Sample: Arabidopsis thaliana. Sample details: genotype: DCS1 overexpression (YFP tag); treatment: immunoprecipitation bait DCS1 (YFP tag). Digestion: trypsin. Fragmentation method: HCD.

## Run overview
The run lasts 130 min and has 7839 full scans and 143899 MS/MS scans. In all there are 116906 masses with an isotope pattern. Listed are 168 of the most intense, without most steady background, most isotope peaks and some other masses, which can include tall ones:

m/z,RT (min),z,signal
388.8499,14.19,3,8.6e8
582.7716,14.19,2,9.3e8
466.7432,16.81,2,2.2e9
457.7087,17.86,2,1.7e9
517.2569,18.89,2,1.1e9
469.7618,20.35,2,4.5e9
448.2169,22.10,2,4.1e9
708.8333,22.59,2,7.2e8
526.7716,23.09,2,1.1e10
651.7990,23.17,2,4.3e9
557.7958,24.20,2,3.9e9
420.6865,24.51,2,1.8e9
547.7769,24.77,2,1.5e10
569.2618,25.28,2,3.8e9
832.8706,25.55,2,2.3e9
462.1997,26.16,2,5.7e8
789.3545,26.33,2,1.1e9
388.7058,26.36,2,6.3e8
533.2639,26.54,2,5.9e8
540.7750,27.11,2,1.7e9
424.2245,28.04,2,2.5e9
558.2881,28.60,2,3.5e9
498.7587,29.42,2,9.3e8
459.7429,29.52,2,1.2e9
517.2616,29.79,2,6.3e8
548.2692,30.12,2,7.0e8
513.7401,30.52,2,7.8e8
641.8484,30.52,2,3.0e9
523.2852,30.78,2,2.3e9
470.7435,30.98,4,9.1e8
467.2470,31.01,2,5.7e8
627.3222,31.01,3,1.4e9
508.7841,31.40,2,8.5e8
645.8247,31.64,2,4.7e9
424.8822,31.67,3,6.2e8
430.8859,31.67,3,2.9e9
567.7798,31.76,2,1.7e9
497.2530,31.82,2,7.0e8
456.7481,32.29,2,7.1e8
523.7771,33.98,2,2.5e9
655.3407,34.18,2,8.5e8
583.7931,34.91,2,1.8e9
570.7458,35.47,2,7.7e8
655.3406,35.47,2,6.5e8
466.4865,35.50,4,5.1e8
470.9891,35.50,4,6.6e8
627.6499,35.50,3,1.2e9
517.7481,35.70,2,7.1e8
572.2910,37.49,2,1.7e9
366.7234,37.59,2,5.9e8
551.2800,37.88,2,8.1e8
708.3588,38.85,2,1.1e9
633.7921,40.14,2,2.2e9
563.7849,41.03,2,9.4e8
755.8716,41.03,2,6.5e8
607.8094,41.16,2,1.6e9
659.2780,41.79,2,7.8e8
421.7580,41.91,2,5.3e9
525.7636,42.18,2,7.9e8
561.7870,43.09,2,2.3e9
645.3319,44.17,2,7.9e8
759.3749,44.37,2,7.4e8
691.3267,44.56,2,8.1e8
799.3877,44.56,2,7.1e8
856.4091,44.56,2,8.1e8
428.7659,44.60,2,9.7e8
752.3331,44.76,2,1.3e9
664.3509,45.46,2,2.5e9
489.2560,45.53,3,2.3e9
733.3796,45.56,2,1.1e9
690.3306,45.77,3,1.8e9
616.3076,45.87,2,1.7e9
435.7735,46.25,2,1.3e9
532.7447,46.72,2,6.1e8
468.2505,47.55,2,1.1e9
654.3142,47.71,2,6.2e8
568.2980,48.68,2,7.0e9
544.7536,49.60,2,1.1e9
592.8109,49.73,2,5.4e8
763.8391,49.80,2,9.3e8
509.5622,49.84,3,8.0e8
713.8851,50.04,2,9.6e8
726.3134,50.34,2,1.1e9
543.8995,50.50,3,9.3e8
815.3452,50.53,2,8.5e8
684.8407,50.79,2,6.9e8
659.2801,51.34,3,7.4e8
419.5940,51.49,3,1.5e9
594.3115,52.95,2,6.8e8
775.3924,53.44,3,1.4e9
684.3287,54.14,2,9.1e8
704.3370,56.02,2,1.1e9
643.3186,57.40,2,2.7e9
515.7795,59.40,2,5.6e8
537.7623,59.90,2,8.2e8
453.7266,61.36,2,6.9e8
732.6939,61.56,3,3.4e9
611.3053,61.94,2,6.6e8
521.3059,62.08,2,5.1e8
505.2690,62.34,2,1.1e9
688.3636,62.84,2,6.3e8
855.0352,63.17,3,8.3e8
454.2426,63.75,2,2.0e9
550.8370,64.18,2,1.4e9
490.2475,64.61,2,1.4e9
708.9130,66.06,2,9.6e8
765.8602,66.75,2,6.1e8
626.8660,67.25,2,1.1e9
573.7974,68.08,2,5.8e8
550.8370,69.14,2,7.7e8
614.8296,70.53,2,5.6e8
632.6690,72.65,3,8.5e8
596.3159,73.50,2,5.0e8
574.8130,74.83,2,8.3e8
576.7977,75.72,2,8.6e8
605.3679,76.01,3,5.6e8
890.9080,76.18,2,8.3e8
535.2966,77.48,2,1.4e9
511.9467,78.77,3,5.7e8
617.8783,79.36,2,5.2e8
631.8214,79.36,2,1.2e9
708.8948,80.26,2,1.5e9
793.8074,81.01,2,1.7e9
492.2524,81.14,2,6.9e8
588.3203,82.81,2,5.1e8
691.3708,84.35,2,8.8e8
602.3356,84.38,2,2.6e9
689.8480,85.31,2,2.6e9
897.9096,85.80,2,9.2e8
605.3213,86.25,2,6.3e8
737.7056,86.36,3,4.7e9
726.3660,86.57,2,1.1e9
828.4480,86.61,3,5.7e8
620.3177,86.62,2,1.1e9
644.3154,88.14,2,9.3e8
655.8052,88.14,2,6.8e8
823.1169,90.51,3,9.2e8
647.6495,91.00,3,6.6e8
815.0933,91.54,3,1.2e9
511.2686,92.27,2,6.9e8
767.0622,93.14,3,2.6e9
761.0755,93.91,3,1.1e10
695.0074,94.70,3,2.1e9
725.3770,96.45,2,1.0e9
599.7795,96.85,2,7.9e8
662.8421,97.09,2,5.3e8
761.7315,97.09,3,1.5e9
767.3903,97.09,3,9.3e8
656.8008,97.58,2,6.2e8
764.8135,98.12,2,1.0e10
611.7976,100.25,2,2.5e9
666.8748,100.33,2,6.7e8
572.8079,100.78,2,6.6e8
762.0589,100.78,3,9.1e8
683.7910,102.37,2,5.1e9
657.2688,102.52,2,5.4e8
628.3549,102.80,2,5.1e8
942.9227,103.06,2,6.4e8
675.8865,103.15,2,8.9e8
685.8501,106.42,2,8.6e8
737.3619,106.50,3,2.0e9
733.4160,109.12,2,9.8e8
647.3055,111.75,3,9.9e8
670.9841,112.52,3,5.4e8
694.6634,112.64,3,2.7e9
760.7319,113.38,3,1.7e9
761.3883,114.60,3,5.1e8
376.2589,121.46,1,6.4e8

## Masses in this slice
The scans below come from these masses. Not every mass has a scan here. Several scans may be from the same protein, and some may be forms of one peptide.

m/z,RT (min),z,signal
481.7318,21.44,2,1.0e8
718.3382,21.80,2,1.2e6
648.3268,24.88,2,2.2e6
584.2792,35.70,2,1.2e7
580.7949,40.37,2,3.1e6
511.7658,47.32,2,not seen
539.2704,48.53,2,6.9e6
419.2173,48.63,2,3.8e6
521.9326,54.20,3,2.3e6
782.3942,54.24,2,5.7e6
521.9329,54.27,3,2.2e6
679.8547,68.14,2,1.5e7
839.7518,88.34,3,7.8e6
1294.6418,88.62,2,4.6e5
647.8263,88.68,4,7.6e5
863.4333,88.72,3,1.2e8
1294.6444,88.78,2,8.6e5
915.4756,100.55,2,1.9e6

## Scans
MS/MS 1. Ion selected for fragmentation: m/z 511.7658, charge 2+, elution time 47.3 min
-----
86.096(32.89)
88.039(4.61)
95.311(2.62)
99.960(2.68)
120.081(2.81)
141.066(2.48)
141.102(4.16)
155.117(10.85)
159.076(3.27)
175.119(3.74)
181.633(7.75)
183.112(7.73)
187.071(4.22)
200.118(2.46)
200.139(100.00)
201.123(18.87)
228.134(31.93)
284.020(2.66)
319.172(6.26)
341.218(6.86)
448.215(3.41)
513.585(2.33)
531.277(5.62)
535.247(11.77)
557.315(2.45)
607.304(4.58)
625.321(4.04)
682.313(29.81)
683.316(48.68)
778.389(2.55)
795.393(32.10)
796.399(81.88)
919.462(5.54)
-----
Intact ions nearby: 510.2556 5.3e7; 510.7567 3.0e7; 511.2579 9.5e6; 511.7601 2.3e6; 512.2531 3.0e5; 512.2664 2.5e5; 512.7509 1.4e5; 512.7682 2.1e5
What each peak is: 175.119 -> y1 | 319.172 -> y3 | 448.215 -> y4 | 535.247 -> y5 | 682.313 -> y6 | 795.393 -> y7 | 228.134 -> b2 | 341.218 -> b3 | 200.139 -> a2 | 159.076 -> internal-EG-CO | 187.071 -> internal-EG | 86.096 -> Imm-L/I | 120.081 -> Imm-F
Shortlist:
  NIIFSEGSR	secure

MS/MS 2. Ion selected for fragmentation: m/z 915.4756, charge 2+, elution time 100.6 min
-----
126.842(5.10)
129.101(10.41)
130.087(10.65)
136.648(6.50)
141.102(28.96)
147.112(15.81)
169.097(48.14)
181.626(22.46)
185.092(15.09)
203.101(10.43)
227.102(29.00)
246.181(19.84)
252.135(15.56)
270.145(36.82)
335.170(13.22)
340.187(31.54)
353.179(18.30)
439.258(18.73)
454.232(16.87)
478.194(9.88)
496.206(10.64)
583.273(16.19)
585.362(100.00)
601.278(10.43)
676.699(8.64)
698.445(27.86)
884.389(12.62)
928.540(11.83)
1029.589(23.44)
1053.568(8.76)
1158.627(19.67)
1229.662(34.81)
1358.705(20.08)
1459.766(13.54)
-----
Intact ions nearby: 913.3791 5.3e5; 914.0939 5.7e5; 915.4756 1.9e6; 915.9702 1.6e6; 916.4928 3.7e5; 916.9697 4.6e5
What each peak is: 147.112 -> y1 | 246.181 -> y2 | 585.362 -> y5 | 698.445 -> y6 | 928.540 -> y8 | 1029.589 -> y9 | 1158.627 -> y10 | 1229.662 -> y11 | 1358.705 -> y12 | 1459.766 -> y13 | 169.097 -> b2 | 270.145 -> b3 | 601.278 -> b6 | 129.101 -> y1-H2O | 130.087 -> y1-NH3 | 252.135 -> b3-H2O | 353.179 -> b4-H2O | 454.232 -> b5-H2O | 583.273 -> b6-H2O | 141.102 -> a2 | 185.092 -> internal-TT-H2O | 203.101 -> internal-TT | 227.102 -> internal-PE | 340.187 -> internal-ELP | 439.258 -> internal-PEIV
Shortlist:
  PATTTEAETTELPEIVK	secure

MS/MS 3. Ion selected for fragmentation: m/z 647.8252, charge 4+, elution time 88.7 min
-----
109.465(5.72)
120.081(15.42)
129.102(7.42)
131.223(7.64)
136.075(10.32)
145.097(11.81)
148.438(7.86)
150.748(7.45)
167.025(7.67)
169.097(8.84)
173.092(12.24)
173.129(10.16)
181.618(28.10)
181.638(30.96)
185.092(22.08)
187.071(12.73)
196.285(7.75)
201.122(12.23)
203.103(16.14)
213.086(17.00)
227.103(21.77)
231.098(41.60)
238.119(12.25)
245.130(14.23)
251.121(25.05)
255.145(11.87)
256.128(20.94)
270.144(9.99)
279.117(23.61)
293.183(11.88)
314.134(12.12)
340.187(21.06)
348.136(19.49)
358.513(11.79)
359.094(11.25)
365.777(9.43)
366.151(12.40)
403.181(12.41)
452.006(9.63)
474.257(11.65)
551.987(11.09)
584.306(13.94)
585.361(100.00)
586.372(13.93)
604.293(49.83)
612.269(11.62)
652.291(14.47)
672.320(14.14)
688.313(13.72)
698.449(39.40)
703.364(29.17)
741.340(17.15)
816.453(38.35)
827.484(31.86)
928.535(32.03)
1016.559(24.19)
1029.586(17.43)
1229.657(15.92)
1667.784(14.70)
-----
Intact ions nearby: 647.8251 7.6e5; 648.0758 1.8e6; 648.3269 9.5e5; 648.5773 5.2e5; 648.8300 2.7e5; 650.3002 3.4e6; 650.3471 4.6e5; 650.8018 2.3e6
Against scan 2, the neutral mass is about 758.34 Da heavier. Recurring here: that scan's y5, y6, y8, y9 and y11.
What each peak is: 585.361 -> y5 | 293.183 -> y5^2 | 698.449 -> y6 | 827.484 -> y7 | 928.535 -> y8 | 1029.586 -> y9 | 1229.657 -> y11 | 173.092 -> b2 | 403.181 -> b4 | 688.313 -> b7 | 129.102 -> y1-H2O | 256.128 -> b3-H2O | 741.340 -> b8-H2O | 145.097 -> a2 | 270.144 -> internal-PAT | 340.187 -> internal-ELP
Shortlist:
  ATTEVGEAPATTTEAETTELPEIVK	probable

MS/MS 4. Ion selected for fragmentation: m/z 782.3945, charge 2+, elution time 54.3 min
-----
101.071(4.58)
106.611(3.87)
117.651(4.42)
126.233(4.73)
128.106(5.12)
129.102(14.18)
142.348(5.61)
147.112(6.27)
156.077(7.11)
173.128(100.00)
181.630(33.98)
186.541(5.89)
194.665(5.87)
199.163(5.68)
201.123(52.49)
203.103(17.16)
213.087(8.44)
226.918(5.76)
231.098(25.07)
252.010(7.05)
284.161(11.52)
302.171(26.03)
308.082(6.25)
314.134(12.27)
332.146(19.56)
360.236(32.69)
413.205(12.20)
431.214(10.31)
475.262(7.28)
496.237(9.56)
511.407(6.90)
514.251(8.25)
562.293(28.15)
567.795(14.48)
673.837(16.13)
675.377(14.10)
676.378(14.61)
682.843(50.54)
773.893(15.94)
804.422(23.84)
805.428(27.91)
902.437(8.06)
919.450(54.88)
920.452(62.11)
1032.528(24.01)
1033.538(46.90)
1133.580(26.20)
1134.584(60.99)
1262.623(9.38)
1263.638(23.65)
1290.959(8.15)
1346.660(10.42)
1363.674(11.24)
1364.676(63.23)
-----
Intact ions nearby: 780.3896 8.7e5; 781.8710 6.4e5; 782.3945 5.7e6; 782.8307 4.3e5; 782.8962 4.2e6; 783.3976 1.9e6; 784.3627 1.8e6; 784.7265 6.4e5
What each peak is: 147.112 -> y1 | 360.236 -> y3 | 475.262 -> y4 | 562.293 -> y5 | 675.377 -> y6 | 804.422 -> y7 | 919.450 -> y8 | 1032.528 -> y9 | 1133.580 -> y10 | 1262.623 -> y11 | 1363.674 -> y12 | 201.123 -> b2 | 302.171 -> b3 | 431.214 -> b4 | 129.102 -> y1-H2O | 284.161 -> b3-H2O | 413.205 -> b4-H2O | 514.251 -> b5-H2O | 173.128 -> a2 | 203.103 -> internal-TE-CO | 213.087 -> internal-TE-H2O | 231.098 -> internal-TE | 314.134 -> internal-TET-H2O | 332.146 -> internal-TET | 920.452 -> y8+i
Shortlist:
  TVTETIDEISDGRK	secure

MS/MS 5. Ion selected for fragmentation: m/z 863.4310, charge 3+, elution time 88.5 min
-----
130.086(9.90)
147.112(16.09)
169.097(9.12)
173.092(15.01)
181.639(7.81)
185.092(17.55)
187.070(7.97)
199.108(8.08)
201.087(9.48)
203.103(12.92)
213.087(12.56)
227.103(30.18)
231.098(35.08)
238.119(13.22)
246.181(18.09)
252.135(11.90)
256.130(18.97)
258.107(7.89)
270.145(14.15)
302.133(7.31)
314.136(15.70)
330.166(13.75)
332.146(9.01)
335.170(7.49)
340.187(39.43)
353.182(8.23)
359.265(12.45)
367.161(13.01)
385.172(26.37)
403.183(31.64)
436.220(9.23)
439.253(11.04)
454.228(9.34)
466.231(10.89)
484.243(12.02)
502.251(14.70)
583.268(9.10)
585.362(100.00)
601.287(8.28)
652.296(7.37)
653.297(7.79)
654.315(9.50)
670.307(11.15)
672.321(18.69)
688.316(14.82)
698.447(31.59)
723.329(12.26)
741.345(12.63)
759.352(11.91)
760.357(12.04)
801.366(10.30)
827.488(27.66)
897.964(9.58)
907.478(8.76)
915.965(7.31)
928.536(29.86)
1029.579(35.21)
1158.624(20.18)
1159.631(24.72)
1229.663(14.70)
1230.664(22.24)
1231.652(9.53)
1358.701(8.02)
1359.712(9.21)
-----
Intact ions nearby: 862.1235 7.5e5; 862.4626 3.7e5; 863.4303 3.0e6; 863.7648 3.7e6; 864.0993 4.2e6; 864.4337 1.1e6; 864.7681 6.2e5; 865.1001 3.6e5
The same neutral mass as scan 3, in a different charge state and at about the same time. Shared peaks include that scan's b4, b7, y5, y6, y7, y8, y9 and y11.
What each peak is: 147.112 -> y1 | 246.181 -> y2 | 359.265 -> y3 | 585.362 -> y5 | 698.447 -> y6 | 827.488 -> y7 | 928.536 -> y8 | 1029.579 -> y9 | 1158.624 -> y10 | 1229.663 -> y11 | 1358.701 -> y12 | 173.092 -> b2 | 403.183 -> b4 | 502.251 -> b5 | 688.316 -> b7 | 759.352 -> b8 | 130.086 -> y1-NH3 | 256.130 -> b3-H2O | 385.172 -> b4-H2O | 484.243 -> b5-H2O | 670.307 -> b7-H2O | 741.345 -> b8-H2O | 169.097 -> internal-AP | 185.092 -> internal-TT-H2O | 187.070 -> internal-GE | 199.108 -> internal-PE-CO | 201.087 -> internal-EA | 203.103 -> internal-TT | 213.087 -> internal-TE-H2O | 227.103 -> internal-PE | 231.098 -> internal-TE | 252.135 -> internal-PAT-H2O | 258.107 -> internal-GEA | 270.145 -> internal-PAT | 302.133 -> internal-TEA | 314.136 -> internal-TTE-H2O | 330.166 -> internal-TEV | 332.146 -> internal-TTE | 340.187 -> internal-ELP | 439.253 -> internal-PEIV | 601.287 -> internal-PATTTE | 1159.631 -> y10+i | 1230.664 -> y11+i | 1359.712 -> y12+i
Shortlist:
  ATTEVGEAPATTTEAETTELPEIVK	secure

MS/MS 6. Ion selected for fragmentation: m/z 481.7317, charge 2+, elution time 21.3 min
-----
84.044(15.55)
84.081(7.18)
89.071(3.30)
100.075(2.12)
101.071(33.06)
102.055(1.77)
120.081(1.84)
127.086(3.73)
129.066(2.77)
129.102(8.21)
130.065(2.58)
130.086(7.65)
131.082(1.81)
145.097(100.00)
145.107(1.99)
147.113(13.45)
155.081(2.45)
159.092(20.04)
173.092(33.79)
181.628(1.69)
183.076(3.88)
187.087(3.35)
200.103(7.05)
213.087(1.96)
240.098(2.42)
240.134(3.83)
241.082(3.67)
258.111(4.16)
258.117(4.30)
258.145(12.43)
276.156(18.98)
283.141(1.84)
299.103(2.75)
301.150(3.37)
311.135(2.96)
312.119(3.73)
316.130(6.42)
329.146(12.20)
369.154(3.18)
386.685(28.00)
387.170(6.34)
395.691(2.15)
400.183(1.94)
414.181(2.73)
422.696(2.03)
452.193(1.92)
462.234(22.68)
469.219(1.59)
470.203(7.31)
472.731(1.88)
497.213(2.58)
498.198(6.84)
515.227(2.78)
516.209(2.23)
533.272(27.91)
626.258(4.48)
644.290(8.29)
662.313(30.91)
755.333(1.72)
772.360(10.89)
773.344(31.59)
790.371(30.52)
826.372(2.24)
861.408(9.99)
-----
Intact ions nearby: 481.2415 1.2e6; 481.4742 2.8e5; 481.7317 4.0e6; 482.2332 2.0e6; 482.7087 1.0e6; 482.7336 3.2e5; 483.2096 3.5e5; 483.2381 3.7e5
What each peak is: 147.113 -> y1 | 276.156 -> y2 | 462.234 -> y3 | 533.272 -> y4 | 662.313 -> y5 | 790.371 -> y6 | 395.691 -> y6^2 | 861.408 -> y7 | 173.092 -> b2 | 301.150 -> b3 | 129.102 -> y1-H2O | 130.086 -> y1-NH3 | 258.145 -> y2-H2O | 772.360 -> y6-H2O | 773.344 -> y6-NH3 | 386.685 -> y6-H2O^2 | 422.696 -> y7-NH3^2 | 155.081 -> b2-H2O | 283.141 -> b3-H2O | 145.097 -> a2 | 472.731 -> p-H2O^2 | 200.103 -> internal-AQ | 240.098 -> internal-QE-H2O | 258.111 -> internal-QE | 311.135 -> internal-AQE-H2O | 316.130 -> internal-WE | 329.146 -> internal-AQE | 400.183 -> internal-AQEA | 515.227 -> internal-QEAW | 516.209 -> internal-EAWE | 84.044 -> Imm-E-H2O | 84.081 -> Imm-K-NH3 | 101.071 -> Imm-Q | 102.055 -> Imm-E | 159.092 -> Imm-W
Shortlist:
  TAQEAWEK	secure

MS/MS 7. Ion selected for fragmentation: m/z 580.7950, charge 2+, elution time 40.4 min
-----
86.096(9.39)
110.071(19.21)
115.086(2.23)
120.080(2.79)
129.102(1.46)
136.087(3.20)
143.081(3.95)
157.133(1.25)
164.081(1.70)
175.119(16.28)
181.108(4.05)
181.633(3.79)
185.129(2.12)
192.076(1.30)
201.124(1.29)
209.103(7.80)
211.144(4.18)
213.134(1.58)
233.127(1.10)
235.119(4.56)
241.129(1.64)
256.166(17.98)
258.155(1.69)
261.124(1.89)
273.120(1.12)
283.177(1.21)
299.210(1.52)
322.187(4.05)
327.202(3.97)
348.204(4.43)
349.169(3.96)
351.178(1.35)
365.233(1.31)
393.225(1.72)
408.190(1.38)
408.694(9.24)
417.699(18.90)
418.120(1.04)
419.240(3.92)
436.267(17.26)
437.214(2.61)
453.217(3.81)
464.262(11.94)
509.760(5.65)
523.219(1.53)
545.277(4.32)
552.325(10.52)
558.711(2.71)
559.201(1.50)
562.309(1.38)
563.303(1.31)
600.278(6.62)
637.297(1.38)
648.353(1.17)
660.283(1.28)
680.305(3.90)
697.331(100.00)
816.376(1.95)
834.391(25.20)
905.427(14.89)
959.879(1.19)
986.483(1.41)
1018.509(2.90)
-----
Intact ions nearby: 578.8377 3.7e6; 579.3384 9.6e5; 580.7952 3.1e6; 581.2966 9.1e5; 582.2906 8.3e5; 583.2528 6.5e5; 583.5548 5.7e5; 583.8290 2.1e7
What each peak is: 175.119 -> y1 | 437.214 -> y3 | 600.278 -> y4 | 697.331 -> y5 | 349.169 -> y5^2 | 834.391 -> y6 | 417.699 -> y6^2 | 905.427 -> y7 | 453.217 -> y7^2 | 1018.509 -> y8 | 509.760 -> y8^2 | 545.277 -> y9^2 | 143.081 -> b2 | 256.166 -> b3 | 327.202 -> b4 | 464.262 -> b5 | 273.120 -> y2-NH3 | 680.305 -> y5-NH3 | 816.376 -> y6-H2O | 408.694 -> y6-H2O^2 | 115.086 -> a2 | 299.210 -> a4 | 436.267 -> a5 | 157.133 -> internal-AL-CO | 181.108 -> internal-AH-CO | 185.129 -> internal-AL | 209.103 -> internal-AH | 233.127 -> internal-PY-CO | 235.119 -> internal-HP | 261.124 -> internal-PY | 322.187 -> internal-LAH | 393.225 -> internal-ALAH | 408.190 -> internal-PYF | 419.240 -> internal-LAHP | 523.219 -> internal-PYFD | 86.096 -> Imm-L/I | 110.071 -> Imm-H | 120.080 -> Imm-F
Shortlist:
  AALAHPYFDR	secure

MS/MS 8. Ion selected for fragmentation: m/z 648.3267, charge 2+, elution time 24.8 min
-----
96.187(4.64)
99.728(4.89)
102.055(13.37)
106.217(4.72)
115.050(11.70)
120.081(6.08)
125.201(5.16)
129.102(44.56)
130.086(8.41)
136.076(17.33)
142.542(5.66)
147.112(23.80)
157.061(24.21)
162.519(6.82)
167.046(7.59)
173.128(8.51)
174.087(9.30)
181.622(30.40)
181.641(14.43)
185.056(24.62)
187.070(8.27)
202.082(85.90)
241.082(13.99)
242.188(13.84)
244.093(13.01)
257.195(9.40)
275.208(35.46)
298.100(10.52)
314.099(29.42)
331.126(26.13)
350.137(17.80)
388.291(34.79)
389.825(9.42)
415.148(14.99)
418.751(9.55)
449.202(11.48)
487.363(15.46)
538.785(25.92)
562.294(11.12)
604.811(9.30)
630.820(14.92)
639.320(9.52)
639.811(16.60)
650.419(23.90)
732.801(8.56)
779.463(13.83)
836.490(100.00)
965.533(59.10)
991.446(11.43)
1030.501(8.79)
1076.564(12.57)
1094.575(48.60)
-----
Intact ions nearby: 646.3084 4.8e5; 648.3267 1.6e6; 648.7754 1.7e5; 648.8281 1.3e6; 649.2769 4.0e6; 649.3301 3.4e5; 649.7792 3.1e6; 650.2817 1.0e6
What each peak is: 147.112 -> y1 | 275.208 -> y2 | 388.291 -> y3 | 487.363 -> y4 | 650.419 -> y5 | 779.463 -> y6 | 836.490 -> y7 | 418.751 -> y7^2 | 965.533 -> y8 | 1094.575 -> y9 | 604.811 -> y10^2 | 202.082 -> b2 | 331.126 -> b3 | 129.102 -> y1-H2O | 130.086 -> y1-NH3 | 1076.564 -> y9-H2O | 538.785 -> y9-H2O^2 | 185.056 -> b2-NH3 | 314.099 -> b3-NH3 | 174.087 -> a2 | 639.320 -> p-H2O^2 | 639.811 -> p-NH3^2 | 187.070 -> internal-EG | 242.188 -> internal-LK | 244.093 -> internal-NE | 350.137 -> internal-GEY | 449.202 -> internal-GEYV | 102.055 -> Imm-E | 136.076 -> Imm-Y
Shortlist:
  SNEEGEYVLKK	secure

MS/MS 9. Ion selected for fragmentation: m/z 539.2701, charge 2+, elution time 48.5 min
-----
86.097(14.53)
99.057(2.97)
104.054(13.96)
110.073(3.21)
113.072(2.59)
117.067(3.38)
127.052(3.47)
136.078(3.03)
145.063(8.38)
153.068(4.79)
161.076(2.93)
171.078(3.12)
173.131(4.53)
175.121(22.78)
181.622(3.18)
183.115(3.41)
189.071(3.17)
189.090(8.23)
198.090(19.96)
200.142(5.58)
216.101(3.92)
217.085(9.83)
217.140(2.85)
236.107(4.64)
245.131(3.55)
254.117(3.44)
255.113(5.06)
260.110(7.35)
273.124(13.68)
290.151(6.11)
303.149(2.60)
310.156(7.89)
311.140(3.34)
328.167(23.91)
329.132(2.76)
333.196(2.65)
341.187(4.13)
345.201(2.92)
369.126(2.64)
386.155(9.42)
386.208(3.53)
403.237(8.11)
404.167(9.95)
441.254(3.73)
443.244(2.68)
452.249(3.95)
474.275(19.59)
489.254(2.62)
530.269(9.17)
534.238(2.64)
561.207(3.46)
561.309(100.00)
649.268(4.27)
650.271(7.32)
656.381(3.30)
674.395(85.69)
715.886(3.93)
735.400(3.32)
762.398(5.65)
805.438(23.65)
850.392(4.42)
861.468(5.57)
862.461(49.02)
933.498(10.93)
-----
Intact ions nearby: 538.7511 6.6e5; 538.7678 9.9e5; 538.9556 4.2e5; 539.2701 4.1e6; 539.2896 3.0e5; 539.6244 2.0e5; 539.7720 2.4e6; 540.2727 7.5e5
What each peak is: 175.121 -> y1 | 290.151 -> y2 | 403.237 -> y3 | 474.275 -> y4 | 561.309 -> y5 | 674.395 -> y6 | 805.438 -> y7 | 862.461 -> y8 | 933.498 -> y9 | 145.063 -> b2 | 216.101 -> b3 | 273.124 -> b4 | 404.167 -> b5 | 386.208 -> y3-NH3 | 656.381 -> y6-H2O | 127.052 -> b2-H2O | 198.090 -> b3-H2O | 255.113 -> b4-H2O | 386.155 -> b5-H2O | 117.067 -> a2 | 161.076 -> internal-GM-CO | 189.071 -> internal-GM | 260.110 -> internal-AGM | 86.097 -> Imm-L/I | 104.054 -> Imm-M
Shortlist:
  GSAGMISAIDR	secure

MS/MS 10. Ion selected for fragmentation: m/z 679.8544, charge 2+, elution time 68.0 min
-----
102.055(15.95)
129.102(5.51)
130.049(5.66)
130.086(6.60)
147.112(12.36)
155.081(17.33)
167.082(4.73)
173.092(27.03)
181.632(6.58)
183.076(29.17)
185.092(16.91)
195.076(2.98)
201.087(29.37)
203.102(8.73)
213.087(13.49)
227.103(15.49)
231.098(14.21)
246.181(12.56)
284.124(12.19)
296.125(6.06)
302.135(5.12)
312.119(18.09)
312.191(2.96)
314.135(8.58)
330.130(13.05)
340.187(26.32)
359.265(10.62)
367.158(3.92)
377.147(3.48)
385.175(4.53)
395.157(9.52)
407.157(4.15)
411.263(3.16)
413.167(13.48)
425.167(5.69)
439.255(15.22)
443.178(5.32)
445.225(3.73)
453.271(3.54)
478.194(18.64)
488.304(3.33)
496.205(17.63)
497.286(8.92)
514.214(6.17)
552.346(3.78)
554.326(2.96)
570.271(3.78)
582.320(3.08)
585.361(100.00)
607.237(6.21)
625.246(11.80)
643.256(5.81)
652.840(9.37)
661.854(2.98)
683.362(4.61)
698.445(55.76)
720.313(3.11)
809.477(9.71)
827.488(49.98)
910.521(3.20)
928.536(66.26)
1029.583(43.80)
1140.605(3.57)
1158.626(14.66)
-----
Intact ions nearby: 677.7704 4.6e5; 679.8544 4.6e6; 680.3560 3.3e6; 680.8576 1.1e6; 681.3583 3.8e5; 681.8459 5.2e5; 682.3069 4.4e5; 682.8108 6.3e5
Compared with scan 2, this peptide measures about 471.24 Da lighter. The peaks in common include that scan's y1, y2, y5, y6, y8, y9 and y10.
What each peak is: 147.112 -> y1 | 246.181 -> y2 | 359.265 -> y3 | 488.304 -> y4 | 585.361 -> y5 | 698.445 -> y6 | 827.488 -> y7 | 928.536 -> y8 | 1029.583 -> y9 | 1158.626 -> y10 | 201.087 -> b2 | 330.130 -> b3 | 129.102 -> y1-H2O | 130.086 -> y1-NH3 | 809.477 -> y7-H2O | 910.521 -> y8-H2O | 1140.605 -> y10-H2O | 183.076 -> b2-H2O | 312.119 -> b3-H2O | 413.167 -> b4-H2O | 514.214 -> b5-H2O | 643.256 -> b6-H2O | 102.055 -> a1 | 173.092 -> a2 | 302.135 -> a3 | 185.092 -> internal-TT-H2O | 203.102 -> internal-TT | 213.087 -> internal-ET-H2O | 227.103 -> internal-PE | 231.098 -> internal-ET | 340.187 -> internal-ELP | 439.255 -> internal-PEIV | 453.271 -> internal-LPEI
Shortlist:
  EAETTELPEIVK	secure

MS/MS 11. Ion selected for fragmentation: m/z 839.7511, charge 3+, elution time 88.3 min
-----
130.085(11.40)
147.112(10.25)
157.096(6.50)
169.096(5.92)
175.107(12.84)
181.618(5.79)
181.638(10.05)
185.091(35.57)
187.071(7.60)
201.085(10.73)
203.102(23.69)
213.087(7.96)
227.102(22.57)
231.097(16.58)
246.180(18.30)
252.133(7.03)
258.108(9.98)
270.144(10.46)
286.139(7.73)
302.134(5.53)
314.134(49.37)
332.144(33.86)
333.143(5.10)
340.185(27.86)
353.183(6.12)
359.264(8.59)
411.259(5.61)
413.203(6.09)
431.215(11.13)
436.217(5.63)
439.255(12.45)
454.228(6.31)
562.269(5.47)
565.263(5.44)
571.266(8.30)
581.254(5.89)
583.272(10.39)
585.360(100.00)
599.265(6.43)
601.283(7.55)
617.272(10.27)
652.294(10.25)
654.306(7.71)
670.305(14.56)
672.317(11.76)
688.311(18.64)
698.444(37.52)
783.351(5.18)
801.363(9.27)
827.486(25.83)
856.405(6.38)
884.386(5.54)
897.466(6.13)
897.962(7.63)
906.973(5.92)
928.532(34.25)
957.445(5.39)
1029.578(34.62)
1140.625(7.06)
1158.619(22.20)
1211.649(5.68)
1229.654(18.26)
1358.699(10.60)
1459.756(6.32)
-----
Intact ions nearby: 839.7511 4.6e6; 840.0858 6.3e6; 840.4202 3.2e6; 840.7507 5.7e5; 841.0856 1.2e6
Compared with scan 5, this peptide measures about 71.04 Da lighter. Shared peaks include that scan's y5, y6, y7, y8, y9, y10, y11 and y12. Shifted by that mass: scan 5's b4 to 332.144 (b3 here), b5 to 431.215 (b4 here), b7 to 617.272 (b6 here), b8 to 688.311 (b7 here).
What each peak is: 147.112 -> y1 | 246.180 -> y2 | 359.264 -> y3 | 585.360 -> y5 | 698.444 -> y6 | 827.486 -> y7 | 928.532 -> y8 | 1029.578 -> y9 | 1158.619 -> y10 | 1229.654 -> y11 | 1358.699 -> y12 | 1459.756 -> y13 | 203.102 -> b2 | 332.144 -> b3 | 431.215 -> b4 | 617.272 -> b6 | 688.311 -> b7 | 856.405 -> b9 | 957.445 -> b10 | 130.085 -> y1-NH3 | 1211.649 -> y11-H2O | 185.091 -> b2-H2O | 314.134 -> b3-H2O | 413.203 -> b4-H2O | 599.265 -> b6-H2O | 670.305 -> b7-H2O | 175.107 -> a2 | 157.096 -> internal-VG | 169.096 -> internal-AP | 187.071 -> internal-GE | 201.085 -> internal-EA | 213.087 -> internal-TE-H2O | 227.102 -> internal-PE | 231.097 -> internal-TE | 252.133 -> internal-PAT-H2O | 258.108 -> internal-GEA | 270.144 -> internal-PAT | 286.139 -> internal-EVG | 302.134 -> internal-TEA | 340.185 -> internal-ELP | 439.255 -> internal-PEIV | 601.283 -> internal-PATTTE
Shortlist:
  TTEVGEAPATTTEAETTELPEIVK	secure

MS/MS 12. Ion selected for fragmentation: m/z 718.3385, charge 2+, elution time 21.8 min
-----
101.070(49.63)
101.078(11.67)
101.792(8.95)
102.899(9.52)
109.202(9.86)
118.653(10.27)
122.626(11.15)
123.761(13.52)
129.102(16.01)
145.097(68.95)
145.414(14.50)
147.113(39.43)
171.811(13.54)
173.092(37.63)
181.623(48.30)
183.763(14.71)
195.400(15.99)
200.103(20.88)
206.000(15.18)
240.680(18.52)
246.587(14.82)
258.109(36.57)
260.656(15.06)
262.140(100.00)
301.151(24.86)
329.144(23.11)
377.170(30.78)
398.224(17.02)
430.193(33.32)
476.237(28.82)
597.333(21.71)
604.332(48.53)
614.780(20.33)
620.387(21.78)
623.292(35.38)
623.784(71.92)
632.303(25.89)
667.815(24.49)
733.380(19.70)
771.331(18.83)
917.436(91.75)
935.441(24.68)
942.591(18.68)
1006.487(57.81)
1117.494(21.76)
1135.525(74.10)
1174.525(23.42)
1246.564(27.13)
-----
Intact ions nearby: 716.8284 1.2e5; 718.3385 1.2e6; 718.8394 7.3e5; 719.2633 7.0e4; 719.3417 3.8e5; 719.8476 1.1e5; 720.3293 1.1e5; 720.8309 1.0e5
Relative to scan 6, the neutral mass is about 473.21 Da heavier. Recurring here: that scan's b2, b3 and y1. Shifted by that mass, divided by the ion's charge: scan 6's y3 to 935.441 (y7 here), y4 to 1006.487 (y8 here), y5 to 1135.525 (y9 here), y6^2 to 632.303 (y10^2 here).
What each peak is: 147.113 -> y1 | 262.140 -> y2 | 377.170 -> y3 | 476.237 -> y4 | 604.332 -> y5 | 733.380 -> y6 | 935.441 -> y7 | 1006.487 -> y8 | 1135.525 -> y9 | 632.303 -> y10^2 | 667.815 -> y11^2 | 173.092 -> b2 | 301.151 -> b3 | 430.193 -> b4 | 1174.525 -> b10 | 129.102 -> y1-H2O | 917.436 -> y7-H2O | 1246.564 -> y10-NH3 | 623.292 -> y10-H2O^2 | 623.784 -> y10-NH3^2 | 145.097 -> a2 | 200.103 -> internal-AQ | 258.109 -> internal-QE | 329.144 -> internal-AQE | 101.070 -> Imm-Q
Shortlist:
  TAQEAW[Oxidation]EKVDDK	probable

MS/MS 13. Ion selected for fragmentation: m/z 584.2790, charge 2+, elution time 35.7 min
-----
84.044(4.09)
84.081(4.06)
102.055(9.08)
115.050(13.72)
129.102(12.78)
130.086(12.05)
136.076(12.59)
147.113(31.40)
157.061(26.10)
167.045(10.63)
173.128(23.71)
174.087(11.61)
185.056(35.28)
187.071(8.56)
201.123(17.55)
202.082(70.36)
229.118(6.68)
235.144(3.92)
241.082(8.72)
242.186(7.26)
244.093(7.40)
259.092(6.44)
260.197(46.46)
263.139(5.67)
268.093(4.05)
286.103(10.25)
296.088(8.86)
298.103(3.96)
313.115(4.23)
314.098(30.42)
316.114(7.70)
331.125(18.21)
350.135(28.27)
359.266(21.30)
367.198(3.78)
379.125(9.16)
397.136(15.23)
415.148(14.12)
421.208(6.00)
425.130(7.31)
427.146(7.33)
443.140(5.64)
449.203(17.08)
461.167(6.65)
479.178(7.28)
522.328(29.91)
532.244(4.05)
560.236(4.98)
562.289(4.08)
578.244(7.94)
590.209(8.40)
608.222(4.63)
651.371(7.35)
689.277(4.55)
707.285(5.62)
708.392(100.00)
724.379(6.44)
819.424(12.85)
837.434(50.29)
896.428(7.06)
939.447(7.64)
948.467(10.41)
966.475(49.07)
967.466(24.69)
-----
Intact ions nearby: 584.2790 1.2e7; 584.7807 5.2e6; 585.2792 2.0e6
Against scan 8, this peptide measures about 128.10 Da lighter. The peaks in common include that scan's b2, b3 and y1. Moved by the same mass: that scan's y3 to 260.197 (y2 here), y4 to 359.266 (y3 here), y5 to 522.328 (y4 here), y6 to 651.371 (y5 here), y7 to 708.392 (y6 here).
What each peak is: 147.113 -> y1 | 260.197 -> y2 | 359.266 -> y3 | 522.328 -> y4 | 651.371 -> y5 | 708.392 -> y6 | 837.434 -> y7 | 966.475 -> y8 | 202.082 -> b2 | 331.125 -> b3 | 129.102 -> y1-H2O | 130.086 -> y1-NH3 | 242.186 -> y2-H2O | 819.424 -> y7-H2O | 948.467 -> y8-H2O | 185.056 -> b2-NH3 | 313.115 -> b3-H2O | 314.098 -> b3-NH3 | 443.140 -> b4-NH3 | 174.087 -> a2 | 187.071 -> internal-EG | 235.144 -> internal-YV-CO | 241.082 -> internal-EE-H2O | 244.093 -> internal-NE | 259.092 -> internal-EE | 263.139 -> internal-YV | 298.103 -> internal-EEG-H2O | 316.114 -> internal-EEG | 350.135 -> internal-GEY | 449.203 -> internal-GEYV | 479.178 -> internal-EGEY | 84.044 -> Imm-E-H2O | 84.081 -> Imm-K-NH3 | 102.055 -> Imm-E | 136.076 -> Imm-Y
Shortlist:
  SNEEGEYVLK	secure

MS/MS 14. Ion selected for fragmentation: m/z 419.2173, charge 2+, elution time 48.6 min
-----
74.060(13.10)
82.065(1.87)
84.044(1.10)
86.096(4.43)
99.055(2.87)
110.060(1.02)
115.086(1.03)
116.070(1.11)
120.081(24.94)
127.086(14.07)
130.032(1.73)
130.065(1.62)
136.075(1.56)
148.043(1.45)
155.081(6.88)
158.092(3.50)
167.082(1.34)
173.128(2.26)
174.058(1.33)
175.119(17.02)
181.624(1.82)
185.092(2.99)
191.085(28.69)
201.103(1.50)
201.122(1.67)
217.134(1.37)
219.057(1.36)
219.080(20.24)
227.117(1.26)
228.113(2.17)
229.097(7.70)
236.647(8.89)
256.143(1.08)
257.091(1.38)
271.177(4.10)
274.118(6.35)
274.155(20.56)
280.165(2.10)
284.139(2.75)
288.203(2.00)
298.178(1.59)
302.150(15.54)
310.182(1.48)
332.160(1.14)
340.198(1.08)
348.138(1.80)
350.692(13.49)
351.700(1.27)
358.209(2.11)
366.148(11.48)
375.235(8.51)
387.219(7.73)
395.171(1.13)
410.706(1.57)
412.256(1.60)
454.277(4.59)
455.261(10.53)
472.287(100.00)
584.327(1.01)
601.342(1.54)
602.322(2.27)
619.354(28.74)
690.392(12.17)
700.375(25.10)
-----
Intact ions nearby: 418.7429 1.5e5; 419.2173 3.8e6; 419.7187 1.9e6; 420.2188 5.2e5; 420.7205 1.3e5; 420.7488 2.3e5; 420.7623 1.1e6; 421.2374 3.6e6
What each peak is: 175.119 -> y1 | 288.203 -> y2 | 375.235 -> y3 | 472.287 -> y4 | 236.647 -> y4^2 | 619.354 -> y5 | 310.182 -> y5^2 | 690.392 -> y6 | 219.080 -> b2 | 366.148 -> b3 | 158.092 -> y1-NH3 | 271.177 -> y2-NH3 | 358.209 -> y3-NH3 | 454.277 -> y4-H2O | 455.261 -> y4-NH3 | 601.342 -> y5-H2O | 155.081 -> b2-CH4SO | 302.150 -> b3-CH4SO | 348.138 -> b3-H2O | 191.085 -> a2 | 387.219 -> p-CH4SO^2 | 410.706 -> p-NH3^2 | 167.082 -> internal-PS-H2O | 173.128 -> internal-SL-CO | 185.092 -> internal-PS | 201.122 -> internal-SL | 280.165 -> internal-PSL-H2O | 298.178 -> internal-PSL | 332.160 -> internal-FPS | 86.096 -> Imm-L/I | 120.081 -> Imm-F
Shortlist:
  M[Oxidation]AFPSLR	secure

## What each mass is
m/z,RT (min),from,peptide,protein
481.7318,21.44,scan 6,TAQEAWEK,CURT1B
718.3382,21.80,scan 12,TAQEAW[Oxidation]EKVDDK,CURT1B
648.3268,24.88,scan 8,SNEEGEYVLKK,STN7
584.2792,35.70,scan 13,SNEEGEYVLK,STN7
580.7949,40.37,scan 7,AALAHPYFDR,STN7
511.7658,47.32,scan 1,NIIFSEGSR,STN7
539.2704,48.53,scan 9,GSAGMISAIDR,CURT1B
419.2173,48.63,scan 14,M[Oxidation]AFPSLR,STN7
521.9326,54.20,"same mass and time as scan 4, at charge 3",TVTETIDEISDGRK,STN7
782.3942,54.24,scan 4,TVTETIDEISDGRK,STN7
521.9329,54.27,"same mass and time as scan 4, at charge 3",TVTETIDEISDGRK,STN7
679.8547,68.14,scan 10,EAETTELPEIVK,CURT1B
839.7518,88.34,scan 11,TTEVGEAPATTTEAETTELPEIVK,CURT1B
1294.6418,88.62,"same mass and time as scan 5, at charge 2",ATTEVGEAPATTTEAETTELPEIVK,CURT1B
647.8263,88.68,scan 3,ATTEVGEAPATTTEAETTELPEIVK,CURT1B
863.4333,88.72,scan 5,ATTEVGEAPATTTEAETTELPEIVK,CURT1B
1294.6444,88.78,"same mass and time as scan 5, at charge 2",ATTEVGEAPATTTEAETTELPEIVK,CURT1B
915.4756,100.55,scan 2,PATTTEAETTELPEIVK,CURT1B

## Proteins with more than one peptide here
- Scans 1, 4, 7, 8, 13 and 14: 6 peptides of Serine/threonine-protein kinase STN7, chloroplastic (STN7, Q9S713). These scans cover residues 158-168, 284-292, 371-377, 445-454 and 537-550 of its 562 residues.
- Scans 2, 3, 5, 6, 9, 10, 11 and 12: 7 peptides of Protein CURVATURE THYLAKOID 1B, chloroplastic (CURT1B, Q8LCA1). These scans cover residues 64-100 and 116-126 of its 174 residues.